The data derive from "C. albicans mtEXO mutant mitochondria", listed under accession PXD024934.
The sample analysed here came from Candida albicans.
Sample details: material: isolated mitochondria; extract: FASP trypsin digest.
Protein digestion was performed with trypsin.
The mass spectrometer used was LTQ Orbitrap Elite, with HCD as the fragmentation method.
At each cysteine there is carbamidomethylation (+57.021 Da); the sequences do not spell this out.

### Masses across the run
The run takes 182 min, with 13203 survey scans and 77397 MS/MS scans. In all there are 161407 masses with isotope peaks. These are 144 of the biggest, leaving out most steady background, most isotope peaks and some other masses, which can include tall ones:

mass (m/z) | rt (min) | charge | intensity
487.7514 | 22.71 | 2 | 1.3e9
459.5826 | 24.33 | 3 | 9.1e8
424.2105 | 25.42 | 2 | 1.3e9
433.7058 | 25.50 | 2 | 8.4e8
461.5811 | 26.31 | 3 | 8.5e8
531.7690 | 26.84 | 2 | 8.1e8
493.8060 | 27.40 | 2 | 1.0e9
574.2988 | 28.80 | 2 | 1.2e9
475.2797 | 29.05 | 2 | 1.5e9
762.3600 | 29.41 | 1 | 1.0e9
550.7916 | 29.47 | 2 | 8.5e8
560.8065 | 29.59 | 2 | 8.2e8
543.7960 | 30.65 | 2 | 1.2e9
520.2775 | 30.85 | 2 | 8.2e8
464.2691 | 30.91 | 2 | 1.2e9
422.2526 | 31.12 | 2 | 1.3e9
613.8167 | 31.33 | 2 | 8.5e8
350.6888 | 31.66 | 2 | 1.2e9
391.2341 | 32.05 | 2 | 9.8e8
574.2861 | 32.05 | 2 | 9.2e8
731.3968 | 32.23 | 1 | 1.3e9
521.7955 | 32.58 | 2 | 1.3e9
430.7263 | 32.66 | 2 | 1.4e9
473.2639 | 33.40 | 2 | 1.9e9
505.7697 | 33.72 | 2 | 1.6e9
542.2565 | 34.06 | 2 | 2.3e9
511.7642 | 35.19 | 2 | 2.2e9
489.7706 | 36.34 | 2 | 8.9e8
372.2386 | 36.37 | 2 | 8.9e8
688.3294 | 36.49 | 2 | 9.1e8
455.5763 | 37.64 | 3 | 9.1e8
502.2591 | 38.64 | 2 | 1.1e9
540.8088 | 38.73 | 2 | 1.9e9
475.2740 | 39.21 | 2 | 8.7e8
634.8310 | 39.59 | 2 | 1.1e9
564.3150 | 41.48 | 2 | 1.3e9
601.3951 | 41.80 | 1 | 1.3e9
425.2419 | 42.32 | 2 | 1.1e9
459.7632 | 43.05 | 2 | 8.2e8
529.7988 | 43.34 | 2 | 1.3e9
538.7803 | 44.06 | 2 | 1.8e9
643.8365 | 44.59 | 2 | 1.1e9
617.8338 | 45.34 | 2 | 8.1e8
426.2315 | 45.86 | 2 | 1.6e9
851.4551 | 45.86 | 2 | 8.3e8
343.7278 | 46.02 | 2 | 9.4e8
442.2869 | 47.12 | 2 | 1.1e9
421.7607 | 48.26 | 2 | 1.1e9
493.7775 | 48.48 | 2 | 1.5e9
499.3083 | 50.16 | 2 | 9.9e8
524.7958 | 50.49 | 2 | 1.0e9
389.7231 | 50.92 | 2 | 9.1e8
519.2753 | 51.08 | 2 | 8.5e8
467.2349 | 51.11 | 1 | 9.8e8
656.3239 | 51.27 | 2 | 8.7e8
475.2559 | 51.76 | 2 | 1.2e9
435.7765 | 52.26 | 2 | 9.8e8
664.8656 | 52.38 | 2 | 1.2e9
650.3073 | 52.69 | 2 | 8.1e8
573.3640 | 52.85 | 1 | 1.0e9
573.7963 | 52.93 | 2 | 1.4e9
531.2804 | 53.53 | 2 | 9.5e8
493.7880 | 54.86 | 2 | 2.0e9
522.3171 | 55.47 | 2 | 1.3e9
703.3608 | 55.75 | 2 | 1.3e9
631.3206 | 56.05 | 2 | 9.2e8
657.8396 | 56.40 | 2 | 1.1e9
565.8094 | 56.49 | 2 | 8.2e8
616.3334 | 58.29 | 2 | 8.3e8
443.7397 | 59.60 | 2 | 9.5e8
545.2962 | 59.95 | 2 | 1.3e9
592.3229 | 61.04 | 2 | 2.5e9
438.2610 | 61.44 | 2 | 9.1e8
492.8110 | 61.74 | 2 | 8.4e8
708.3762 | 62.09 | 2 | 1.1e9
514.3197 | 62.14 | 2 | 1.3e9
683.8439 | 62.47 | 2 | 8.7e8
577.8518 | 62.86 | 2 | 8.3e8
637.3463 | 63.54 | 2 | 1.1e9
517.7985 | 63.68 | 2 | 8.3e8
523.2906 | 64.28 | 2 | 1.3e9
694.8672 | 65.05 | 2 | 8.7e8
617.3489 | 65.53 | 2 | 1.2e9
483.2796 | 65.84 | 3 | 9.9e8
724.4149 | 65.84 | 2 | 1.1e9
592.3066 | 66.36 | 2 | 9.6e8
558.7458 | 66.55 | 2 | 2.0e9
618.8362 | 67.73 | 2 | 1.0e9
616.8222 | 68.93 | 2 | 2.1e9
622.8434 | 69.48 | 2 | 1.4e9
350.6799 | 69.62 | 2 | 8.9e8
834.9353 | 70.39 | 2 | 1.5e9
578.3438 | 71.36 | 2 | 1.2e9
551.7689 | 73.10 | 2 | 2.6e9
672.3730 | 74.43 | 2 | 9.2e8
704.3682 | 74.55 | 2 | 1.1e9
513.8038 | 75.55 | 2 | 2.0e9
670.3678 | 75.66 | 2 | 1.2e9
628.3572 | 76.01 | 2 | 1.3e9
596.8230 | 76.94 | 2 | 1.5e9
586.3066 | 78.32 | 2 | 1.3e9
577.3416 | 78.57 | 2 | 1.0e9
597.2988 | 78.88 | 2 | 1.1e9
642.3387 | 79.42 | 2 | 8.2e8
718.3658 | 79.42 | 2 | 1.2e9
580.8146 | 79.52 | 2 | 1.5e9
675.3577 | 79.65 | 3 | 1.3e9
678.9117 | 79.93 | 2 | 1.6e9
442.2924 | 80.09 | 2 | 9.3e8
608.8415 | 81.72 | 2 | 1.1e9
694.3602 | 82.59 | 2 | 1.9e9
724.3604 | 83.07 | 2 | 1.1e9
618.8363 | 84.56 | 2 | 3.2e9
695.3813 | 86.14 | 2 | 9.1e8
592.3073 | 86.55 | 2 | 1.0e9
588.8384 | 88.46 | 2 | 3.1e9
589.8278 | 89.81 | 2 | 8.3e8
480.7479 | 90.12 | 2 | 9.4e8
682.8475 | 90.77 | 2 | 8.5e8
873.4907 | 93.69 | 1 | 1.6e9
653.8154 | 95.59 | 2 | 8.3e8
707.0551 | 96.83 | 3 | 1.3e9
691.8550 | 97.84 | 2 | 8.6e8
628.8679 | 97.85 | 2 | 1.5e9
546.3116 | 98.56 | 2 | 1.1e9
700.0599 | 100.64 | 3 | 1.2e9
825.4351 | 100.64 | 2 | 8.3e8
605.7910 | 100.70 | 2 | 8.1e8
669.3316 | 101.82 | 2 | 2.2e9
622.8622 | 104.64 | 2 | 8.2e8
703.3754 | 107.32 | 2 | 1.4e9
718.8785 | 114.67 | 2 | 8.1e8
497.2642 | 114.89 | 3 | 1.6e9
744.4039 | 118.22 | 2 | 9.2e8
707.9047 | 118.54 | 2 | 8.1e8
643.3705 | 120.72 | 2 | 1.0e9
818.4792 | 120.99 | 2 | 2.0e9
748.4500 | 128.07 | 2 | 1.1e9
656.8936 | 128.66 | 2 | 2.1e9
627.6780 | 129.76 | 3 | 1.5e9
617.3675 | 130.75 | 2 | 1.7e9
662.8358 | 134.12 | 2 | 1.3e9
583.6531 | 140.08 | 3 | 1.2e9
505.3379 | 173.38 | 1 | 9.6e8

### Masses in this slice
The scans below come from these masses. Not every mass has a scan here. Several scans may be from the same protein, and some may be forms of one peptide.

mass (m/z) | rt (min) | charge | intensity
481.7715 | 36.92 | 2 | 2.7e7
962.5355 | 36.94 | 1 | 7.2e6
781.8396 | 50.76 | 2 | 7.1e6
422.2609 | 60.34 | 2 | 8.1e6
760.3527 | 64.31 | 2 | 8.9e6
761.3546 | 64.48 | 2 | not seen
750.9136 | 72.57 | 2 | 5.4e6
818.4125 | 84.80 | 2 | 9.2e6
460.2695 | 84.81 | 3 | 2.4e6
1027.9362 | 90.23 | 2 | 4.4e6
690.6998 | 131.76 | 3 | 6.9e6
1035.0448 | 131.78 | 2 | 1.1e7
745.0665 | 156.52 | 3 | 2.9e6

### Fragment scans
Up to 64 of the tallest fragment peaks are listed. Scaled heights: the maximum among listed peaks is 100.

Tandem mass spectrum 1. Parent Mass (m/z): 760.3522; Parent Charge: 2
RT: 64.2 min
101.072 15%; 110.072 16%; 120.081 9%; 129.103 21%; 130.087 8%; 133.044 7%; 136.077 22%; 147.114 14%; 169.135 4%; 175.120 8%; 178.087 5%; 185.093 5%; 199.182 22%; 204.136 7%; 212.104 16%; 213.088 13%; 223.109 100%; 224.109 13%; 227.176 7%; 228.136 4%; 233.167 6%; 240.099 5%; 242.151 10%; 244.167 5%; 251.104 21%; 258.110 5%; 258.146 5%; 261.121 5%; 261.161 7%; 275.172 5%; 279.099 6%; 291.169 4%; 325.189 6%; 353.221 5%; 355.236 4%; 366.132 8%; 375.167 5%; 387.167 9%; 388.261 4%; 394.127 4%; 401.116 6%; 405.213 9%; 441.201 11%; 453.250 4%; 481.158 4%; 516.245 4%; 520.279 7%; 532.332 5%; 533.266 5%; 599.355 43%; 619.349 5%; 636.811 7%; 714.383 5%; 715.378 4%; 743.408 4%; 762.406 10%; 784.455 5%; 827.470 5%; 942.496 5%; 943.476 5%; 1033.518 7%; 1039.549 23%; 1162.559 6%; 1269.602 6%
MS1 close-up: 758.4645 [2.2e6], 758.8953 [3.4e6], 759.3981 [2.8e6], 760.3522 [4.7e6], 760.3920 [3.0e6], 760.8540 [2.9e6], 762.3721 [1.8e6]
Sequences that fit:
#1 SYDDPDLDPNLQK (0.99)
What each peak is: 101.07: immonium Q, 129.10: y1-H2O, 130.09: y1-NH3, 136.08: immonium Y, 147.11: y1, 185.09: int(DP-CO), 212.10: int(PN), 213.09: int(DP), 223.11: a2, 228.14: int(NL), 242.15: int(LQ), 251.10: b2, 258.15: y2-NH3, 275.17: y2, 279.10: int(YD), 325.19: int(PNL), 366.13: b3, 388.26: y3, 394.13: int(YDD), 441.20: int(DPDL), 453.25: int(PNLQ), 481.16: b4, 520.28: y9(2+), 599.36: y5, 714.38: y6, 827.47: y7, 942.50: y8, 1039.55: y9, 1269.60: y11
Further peaks fit a co-eluting peptide: LIQECLNLQNSGK, 2+, precursor 758.90. Ions: 204.14: y2, 227.18: b2, 291.17: y3, 355.24: b3, 405.21: y4, 1033.52: y9, 1162.56: y10

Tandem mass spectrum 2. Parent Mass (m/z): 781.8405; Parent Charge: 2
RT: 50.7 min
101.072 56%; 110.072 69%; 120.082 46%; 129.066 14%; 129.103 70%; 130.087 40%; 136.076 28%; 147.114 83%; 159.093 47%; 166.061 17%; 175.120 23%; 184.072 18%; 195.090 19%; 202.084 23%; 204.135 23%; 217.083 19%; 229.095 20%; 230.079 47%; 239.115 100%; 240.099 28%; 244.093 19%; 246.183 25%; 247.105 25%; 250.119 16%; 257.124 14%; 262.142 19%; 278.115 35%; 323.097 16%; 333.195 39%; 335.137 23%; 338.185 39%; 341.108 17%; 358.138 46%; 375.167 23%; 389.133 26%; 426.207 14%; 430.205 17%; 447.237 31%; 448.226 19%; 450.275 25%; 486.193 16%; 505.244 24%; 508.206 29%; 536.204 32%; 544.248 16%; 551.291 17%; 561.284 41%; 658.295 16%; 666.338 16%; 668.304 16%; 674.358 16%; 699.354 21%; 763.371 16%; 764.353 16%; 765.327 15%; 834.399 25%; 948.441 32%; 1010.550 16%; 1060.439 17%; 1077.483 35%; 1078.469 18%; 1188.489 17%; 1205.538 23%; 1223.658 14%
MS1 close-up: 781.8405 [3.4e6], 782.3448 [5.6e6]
Sequences that fit:
#1 NDQQENCLNNWK (0.99)
What each peak is: 101.07: immonium Q, 129.10: y1-H2O, 130.09: y1-NH3, 147.11: y1, 159.09: immonium W, 202.08: a2, 230.08: b2, 333.20: y2, 341.11: b3-NH3, 358.14: b3, 447.24: y3, 486.19: b4, 561.28: y4, 658.30: y10-H2O(2+), 834.40: y6, 948.44: y7, 1077.48: y8, 1205.54: y9

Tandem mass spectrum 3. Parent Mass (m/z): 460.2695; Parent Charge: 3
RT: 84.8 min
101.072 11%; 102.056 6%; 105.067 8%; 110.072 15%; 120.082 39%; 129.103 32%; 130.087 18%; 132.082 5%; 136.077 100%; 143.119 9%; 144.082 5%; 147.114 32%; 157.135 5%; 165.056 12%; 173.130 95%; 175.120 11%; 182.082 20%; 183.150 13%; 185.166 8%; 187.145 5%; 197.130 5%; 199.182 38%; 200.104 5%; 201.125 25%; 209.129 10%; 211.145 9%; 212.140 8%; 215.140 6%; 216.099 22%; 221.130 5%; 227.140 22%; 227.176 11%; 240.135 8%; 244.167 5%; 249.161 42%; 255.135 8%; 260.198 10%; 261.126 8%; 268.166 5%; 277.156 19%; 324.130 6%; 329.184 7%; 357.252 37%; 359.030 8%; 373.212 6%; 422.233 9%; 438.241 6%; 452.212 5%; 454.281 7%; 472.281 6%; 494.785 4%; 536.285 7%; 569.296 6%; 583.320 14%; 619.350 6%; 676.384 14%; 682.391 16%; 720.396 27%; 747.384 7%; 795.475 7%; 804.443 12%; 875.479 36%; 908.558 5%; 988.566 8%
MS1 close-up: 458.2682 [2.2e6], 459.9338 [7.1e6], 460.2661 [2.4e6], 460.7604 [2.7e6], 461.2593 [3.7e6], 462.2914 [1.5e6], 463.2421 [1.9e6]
Sequences that fit:
#1 LLYLAQFRPEK isolated at M+1 (0.99)
What each peak is: 101.07: immonium Q, 102.06: immonium E, 120.08: immonium F, 129.10: y1-H2O, 130.09: y1-NH3, 136.08: immonium Y, 147.11: y1, 199.18: a2, 227.18: b2, 373.21: y3, 438.24: y7(2+), 494.79: y8(2+), 676.38: y5, 804.44: y6, 875.48: y7, 988.57: y8

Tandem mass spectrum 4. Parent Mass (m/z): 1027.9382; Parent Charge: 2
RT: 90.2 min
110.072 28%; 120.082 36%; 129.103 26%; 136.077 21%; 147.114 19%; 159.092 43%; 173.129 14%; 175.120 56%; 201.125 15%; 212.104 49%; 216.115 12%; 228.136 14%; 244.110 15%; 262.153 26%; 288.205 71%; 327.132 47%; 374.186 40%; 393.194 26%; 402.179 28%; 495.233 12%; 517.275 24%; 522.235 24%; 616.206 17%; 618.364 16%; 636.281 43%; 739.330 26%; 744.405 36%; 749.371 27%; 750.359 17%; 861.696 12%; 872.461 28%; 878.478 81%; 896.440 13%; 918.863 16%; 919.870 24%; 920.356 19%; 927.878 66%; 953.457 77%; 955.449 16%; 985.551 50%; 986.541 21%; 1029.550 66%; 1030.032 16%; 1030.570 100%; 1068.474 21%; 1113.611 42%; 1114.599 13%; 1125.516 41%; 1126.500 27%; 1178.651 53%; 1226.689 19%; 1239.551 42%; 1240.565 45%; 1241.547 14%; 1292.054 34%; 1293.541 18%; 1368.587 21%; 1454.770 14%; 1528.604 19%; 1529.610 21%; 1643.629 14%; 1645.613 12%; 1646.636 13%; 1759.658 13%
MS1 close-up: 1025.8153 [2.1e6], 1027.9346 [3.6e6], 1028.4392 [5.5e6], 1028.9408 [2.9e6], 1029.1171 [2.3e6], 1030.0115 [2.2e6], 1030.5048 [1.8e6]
Sequences that fit:
#1 ISPNDCENGDGFLNEMSR (0.99)
What each peak is: 120.08: immonium F, 173.13: a2, 175.12: y1, 201.13: b2, 262.15: y2, 327.13: int(PND), 393.19: y3, 522.24: y4, 616.21: int(PNDCE), 636.28: y5, 749.37: y6, 896.44: y7, 918.86: y16-H2O(2+), 927.88: y16(2+), 953.46: y8, 1068.47: y9, 1125.52: y10, 1239.55: y11, 1368.59: y12, 1528.60: y13, 1529.61: y13 13C, 1643.63: y14

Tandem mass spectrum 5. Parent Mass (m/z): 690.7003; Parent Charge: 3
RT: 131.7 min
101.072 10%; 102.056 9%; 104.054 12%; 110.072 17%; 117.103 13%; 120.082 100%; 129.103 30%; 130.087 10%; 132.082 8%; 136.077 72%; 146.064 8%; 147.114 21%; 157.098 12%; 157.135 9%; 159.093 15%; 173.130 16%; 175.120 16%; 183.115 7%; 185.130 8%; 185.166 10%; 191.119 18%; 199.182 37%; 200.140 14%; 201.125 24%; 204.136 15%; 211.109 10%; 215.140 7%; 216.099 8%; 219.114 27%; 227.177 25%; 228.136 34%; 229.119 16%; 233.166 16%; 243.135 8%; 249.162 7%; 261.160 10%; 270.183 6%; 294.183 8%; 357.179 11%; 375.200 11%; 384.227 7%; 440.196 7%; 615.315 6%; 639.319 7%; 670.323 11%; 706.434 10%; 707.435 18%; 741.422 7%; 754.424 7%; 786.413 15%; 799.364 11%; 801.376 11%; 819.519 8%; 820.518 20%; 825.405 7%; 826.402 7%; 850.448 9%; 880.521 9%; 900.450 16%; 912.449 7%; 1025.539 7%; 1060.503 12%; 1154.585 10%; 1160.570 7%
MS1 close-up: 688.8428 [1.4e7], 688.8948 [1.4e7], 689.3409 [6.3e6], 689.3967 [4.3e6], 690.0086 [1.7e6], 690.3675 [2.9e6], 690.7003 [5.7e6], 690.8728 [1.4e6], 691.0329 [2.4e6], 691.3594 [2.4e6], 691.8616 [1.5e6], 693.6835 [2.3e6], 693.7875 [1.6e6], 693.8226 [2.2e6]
Sequences that fit:
#1 LILASENPAFYTNFINNK isolated at M+1 (0.90)
What each peak is: 102.06: immonium E, 120.08: immonium F, 129.10: y1-H2O, 130.09: y1-NH3, 136.08: immonium Y, 147.11: y1, 199.18: a2, 227.18: b2, 261.16: y2, 375.20: y3, 741.42: b7, 850.45: y7, 1160.57: y9

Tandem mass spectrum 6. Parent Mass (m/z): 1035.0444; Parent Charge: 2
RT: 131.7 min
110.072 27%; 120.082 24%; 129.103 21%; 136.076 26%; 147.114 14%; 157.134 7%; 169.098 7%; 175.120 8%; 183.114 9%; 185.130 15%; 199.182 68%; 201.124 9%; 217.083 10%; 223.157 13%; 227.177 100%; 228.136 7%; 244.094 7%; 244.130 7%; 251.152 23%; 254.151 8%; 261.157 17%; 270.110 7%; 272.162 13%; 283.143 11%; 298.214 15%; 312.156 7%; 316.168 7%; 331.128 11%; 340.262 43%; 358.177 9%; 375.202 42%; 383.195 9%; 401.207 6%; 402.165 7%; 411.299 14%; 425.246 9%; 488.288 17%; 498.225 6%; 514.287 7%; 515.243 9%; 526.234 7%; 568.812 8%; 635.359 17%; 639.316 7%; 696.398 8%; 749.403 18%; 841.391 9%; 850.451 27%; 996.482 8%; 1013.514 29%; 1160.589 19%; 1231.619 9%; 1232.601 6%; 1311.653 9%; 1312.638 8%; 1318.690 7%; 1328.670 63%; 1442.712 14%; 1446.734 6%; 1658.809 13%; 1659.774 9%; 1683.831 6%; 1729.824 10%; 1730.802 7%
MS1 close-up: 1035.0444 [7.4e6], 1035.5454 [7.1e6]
Sequences that fit:
#1 LILASENPAFYTNFINNK (0.99)
What each peak is: 120.08: immonium F, 129.10: y1-H2O, 136.08: immonium Y, 147.11: y1, 157.13: int(LA-CO), 169.10: int(PA), 185.13: int(LA), 199.18: a2, 217.08: int(SE), 227.18: b2, 228.14: int(IN), 244.09: int(EN), 244.13: y2-NH3, 254.15: int(LAS-H2O), 261.16: y2, 272.16: int(LAS), 283.14: int(NPA), 298.21: int(ILA), 316.17: int(PAF), 331.13: int(SEN), 340.26: b3, 358.18: y3-NH3, 375.20: y3, 401.21: int(LASE), 402.17: int(ASEN), 411.30: b4, 488.29: y4, 526.23: int(FYTN), 635.36: y5, 749.40: y6, 850.45: y7, 996.48: y8-NH3, 1013.51: y8, 1160.59: y9, 1231.62: y10, 1311.65: y11-NH3, 1328.67: y11, 1442.71: y12, 1658.81: y14, 1729.82: y15

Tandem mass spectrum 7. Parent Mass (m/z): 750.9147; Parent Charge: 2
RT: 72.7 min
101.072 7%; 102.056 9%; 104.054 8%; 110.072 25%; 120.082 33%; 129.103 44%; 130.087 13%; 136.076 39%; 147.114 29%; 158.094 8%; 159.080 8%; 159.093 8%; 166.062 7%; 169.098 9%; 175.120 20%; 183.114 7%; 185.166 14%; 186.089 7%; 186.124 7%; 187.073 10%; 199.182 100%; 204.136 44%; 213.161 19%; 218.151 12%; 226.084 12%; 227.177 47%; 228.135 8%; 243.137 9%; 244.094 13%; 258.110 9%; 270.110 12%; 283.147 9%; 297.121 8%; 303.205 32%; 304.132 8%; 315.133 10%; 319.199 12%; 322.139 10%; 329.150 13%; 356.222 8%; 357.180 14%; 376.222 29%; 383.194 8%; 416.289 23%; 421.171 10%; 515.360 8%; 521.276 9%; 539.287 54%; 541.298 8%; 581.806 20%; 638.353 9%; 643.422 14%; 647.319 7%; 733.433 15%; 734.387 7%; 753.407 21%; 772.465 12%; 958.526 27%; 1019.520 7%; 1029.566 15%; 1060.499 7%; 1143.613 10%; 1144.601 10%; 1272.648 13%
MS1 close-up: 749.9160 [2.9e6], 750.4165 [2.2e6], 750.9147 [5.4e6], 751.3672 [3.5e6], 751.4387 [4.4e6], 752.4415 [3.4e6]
Sequences that fit: no peptide assigned
Seems to contain ions of: IIENAGEEGAVIVGK, 2+, precursor 749.91. Ions: 147.11: y1, 204.14: y2, 227.18: b2, 303.21: y3, 416.29: y4, 541.30: b5, 958.53: y10, 1272.65: y13

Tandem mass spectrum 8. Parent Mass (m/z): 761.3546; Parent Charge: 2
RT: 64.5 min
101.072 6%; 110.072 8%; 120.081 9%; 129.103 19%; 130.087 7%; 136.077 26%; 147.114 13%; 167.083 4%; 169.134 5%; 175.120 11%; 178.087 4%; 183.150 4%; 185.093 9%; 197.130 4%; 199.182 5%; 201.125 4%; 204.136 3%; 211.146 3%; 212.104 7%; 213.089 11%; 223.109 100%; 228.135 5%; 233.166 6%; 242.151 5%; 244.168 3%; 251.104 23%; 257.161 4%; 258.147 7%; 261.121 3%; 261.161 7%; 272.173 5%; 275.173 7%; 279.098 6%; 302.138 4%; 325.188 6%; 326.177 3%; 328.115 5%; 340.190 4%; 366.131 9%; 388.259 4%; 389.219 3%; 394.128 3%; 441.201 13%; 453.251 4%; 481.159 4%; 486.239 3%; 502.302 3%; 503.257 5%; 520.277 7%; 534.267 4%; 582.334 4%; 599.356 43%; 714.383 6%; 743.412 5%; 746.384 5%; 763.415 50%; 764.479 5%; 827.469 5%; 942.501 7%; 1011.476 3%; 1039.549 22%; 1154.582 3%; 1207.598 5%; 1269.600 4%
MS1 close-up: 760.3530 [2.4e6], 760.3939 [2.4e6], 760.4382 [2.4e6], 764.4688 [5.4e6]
Sequences that fit:
#1 SYDDPDLDPNLQK isolated at M+2 (0.99)
What each peak is: 101.07: immonium Q, 129.10: y1-H2O, 130.09: y1-NH3, 136.08: immonium Y, 147.11: y1, 185.09: int(DP-CO), 212.10: int(PN), 213.09: int(DP), 223.11: a2, 228.14: int(NL), 242.15: int(LQ), 251.10: b2, 257.16: y2-H2O, 258.15: y2-NH3, 275.17: y2, 279.10: int(YD), 325.19: int(PNL), 328.12: int(DDP), 366.13: b3, 388.26: y3, 394.13: int(YDD), 441.20: int(DPDL), 453.25: int(PNLQ), 481.16: b4, 502.30: y4, 520.28: y9(2+), 582.33: y5-NH3, 599.36: y5, 714.38: y6, 827.47: y7, 942.50: y8, 1039.55: y9, 1154.58: y10, 1269.60: y11

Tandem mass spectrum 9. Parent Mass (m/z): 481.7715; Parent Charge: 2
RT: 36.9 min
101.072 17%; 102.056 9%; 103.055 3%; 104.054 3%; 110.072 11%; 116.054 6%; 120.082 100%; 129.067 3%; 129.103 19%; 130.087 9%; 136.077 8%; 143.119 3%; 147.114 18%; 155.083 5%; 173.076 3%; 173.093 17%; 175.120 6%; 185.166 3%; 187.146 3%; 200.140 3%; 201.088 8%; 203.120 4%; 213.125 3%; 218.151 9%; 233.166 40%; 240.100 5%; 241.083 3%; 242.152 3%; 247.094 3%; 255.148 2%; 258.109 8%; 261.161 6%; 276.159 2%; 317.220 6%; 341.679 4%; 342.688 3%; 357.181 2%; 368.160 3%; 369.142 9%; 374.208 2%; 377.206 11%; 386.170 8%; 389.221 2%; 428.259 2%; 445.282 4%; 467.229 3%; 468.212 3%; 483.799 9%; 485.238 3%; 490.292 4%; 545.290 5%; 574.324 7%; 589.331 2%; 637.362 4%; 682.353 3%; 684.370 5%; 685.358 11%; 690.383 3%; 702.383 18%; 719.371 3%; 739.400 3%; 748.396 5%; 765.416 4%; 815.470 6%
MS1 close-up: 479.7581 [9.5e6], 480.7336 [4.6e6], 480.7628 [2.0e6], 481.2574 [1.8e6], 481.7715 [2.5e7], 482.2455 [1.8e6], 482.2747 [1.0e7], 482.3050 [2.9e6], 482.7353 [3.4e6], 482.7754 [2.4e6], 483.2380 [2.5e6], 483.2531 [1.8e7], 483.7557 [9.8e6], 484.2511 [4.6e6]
Sequences that fit:
#1 FLQEQVAK (0.99)
What each peak is: 101.07: immonium Q, 102.06: immonium E, 120.08: immonium F, 129.10: y1-H2O, 130.09: y1-NH3, 147.11: y1, 200.14: y2-H2O, 218.15: y2, 233.17: a2, 240.10: int(QE-H2O), 242.15: int(LQ), 258.11: int(QE), 261.16: b2, 317.22: y3, 342.69: y6-H2O(2+), 357.18: int(EQV), 368.16: int(QEQ-H2O), 386.17: int(QEQ), 389.22: b3, 445.28: y4, 485.24: int(QEQV), 574.32: y5, 684.37: y6-H2O, 685.36: y6-NH3, 702.38: y6, 815.47: y7

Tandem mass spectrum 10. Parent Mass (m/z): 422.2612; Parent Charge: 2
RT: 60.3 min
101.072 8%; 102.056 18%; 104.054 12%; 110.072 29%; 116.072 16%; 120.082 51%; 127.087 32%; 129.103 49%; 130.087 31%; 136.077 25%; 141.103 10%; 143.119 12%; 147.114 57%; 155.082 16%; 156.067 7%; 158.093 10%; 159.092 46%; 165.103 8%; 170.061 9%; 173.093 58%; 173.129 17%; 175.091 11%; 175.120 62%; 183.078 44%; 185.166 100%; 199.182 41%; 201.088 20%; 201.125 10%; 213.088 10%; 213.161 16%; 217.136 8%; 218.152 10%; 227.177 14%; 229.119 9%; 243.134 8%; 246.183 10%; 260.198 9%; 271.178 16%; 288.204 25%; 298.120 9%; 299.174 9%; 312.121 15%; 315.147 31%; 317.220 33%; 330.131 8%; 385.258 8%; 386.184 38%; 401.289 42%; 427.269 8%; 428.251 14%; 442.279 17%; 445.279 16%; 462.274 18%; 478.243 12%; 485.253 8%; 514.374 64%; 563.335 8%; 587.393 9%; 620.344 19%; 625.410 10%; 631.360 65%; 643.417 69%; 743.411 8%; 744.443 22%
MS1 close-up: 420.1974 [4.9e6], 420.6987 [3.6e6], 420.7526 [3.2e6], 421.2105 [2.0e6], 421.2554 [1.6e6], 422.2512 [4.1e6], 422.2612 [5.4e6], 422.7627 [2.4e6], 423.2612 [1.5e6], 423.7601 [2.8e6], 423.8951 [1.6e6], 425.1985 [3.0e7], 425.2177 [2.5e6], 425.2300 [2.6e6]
Sequences that fit:
#1 VLWQAVK (0.99)
What each peak is: 101.07: immonium Q, 129.10: y1-H2O, 130.09: y1-NH3, 147.11: y1, 159.09: immonium W, 185.17: a2, 213.16: b2, 246.18: y2, 299.17: int(QAV), 317.22: y3, 386.18: int(WQA), 427.27: y4-H2O, 428.25: y4-NH3, 445.28: y4, 485.25: int(WQAV), 631.36: y5, 744.44: y6

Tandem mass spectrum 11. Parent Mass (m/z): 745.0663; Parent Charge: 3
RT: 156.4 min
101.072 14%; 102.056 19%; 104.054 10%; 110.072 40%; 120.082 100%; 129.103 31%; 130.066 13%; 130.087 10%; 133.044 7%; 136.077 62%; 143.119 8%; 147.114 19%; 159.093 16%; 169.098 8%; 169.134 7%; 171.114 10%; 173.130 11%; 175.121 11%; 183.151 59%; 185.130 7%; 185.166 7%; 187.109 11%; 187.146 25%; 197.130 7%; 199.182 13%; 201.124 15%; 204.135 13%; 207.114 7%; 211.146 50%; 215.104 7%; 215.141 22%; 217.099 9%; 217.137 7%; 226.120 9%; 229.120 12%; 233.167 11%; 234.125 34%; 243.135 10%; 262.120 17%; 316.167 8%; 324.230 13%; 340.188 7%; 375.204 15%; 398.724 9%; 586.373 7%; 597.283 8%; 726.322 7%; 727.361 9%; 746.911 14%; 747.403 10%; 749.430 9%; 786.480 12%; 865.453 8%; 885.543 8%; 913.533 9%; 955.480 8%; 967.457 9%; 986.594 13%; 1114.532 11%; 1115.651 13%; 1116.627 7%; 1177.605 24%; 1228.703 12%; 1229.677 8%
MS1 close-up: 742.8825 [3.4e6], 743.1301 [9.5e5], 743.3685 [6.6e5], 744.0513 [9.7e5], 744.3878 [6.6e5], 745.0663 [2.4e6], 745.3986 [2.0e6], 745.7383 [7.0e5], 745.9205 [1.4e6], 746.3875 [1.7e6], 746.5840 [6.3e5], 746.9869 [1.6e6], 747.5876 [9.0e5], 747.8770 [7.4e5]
Sequences that fit:
#1 IPILAYTHFPILQEDMFGK (0.90)
What each peak is: 101.07: immonium Q, 102.06: immonium E, 104.05: immonium M, 110.07: immonium H, 120.08: immonium F, 129.10: y1-H2O, 130.09: y1-NH3, 136.08: immonium Y, 147.11: y1, 183.15: a2, 185.13: int(LA), 187.11: y2-NH3, 204.14: y2, 211.15: b2, 324.23: b3, 597.28: y5, 726.32: y6, 955.48: y16(2+), 967.46: y8, 1177.61: y10

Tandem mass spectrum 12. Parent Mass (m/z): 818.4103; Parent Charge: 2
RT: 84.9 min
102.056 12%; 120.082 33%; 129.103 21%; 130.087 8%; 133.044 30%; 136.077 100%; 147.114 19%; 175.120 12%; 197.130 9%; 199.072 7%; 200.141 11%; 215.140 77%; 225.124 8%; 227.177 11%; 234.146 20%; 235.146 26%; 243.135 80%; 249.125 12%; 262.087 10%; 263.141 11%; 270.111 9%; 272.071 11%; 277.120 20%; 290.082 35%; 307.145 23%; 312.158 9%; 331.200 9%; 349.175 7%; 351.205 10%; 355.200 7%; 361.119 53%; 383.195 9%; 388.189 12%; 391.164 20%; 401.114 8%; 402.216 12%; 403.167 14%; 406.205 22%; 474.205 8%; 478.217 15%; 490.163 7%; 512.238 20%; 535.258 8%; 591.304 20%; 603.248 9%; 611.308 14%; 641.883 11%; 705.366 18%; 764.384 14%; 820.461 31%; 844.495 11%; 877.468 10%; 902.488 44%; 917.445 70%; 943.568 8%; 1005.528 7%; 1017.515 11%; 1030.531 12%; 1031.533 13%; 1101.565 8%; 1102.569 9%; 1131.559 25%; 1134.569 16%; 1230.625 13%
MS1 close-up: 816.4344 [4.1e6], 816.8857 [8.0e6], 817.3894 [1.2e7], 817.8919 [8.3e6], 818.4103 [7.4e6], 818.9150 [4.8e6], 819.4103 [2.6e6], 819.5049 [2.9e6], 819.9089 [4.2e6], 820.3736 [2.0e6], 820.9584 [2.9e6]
Sequences that fit:
#1 ELYVNDPTIIEDSK (0.99)
What each peak is: 102.06: a1, 129.10: y1-H2O, 130.09: y1-NH3, 136.08: immonium Y, 147.11: y1, 215.14: a2, 225.12: b2-H2O, 234.15: y2, 243.14: b2, 349.18: y3, 388.19: b3-H2O, 478.22: y4, 591.30: y5, 902.49: y8, 1017.52: y9, 1131.56: y10, 1230.63: y11

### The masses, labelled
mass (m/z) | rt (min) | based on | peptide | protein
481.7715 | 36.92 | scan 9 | FLQEQVAK | ALG11
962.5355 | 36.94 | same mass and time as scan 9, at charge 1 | FLQEQVAK | ALG11
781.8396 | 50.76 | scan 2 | NDQQENCLNNWK | ALG11
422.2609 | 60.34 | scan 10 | VLWQAVK | ALG11
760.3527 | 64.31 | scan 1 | SYDDPDLDPNLQK | ALG11
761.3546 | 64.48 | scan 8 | SYDDPDLDPNLQK isolated at M+2 | ALG11
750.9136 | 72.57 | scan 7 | not assigned | -
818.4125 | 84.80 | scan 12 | ELYVNDPTIIEDSK | ALG11
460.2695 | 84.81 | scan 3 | LLYLAQFRPEK isolated at M+1 | ALG11
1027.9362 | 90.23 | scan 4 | ISPNDCENGDGFLNEMSR | ALG11
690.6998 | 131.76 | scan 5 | LILASENPAFYTNFINNK isolated at M+1 | ALG11
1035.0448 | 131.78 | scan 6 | LILASENPAFYTNFINNK | ALG11
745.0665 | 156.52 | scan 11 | IPILAYTHFPILQEDMFGK | ALG11

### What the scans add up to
- Scans 1, 2, 3, 4, 5, 6, 8, 9, 10, 11 and 12: 9 peptides of GDP-Man:Man(3)GlcNAc(2)-PP-Dol alpha-1,2-mannosyltransferase (ALG11, Q59S72). These scans cover residues 62-79, 82-99, 127-133, 240-258, 355-365, 412-419, 486-497, 506-518 and 545-558 of its 609 residues.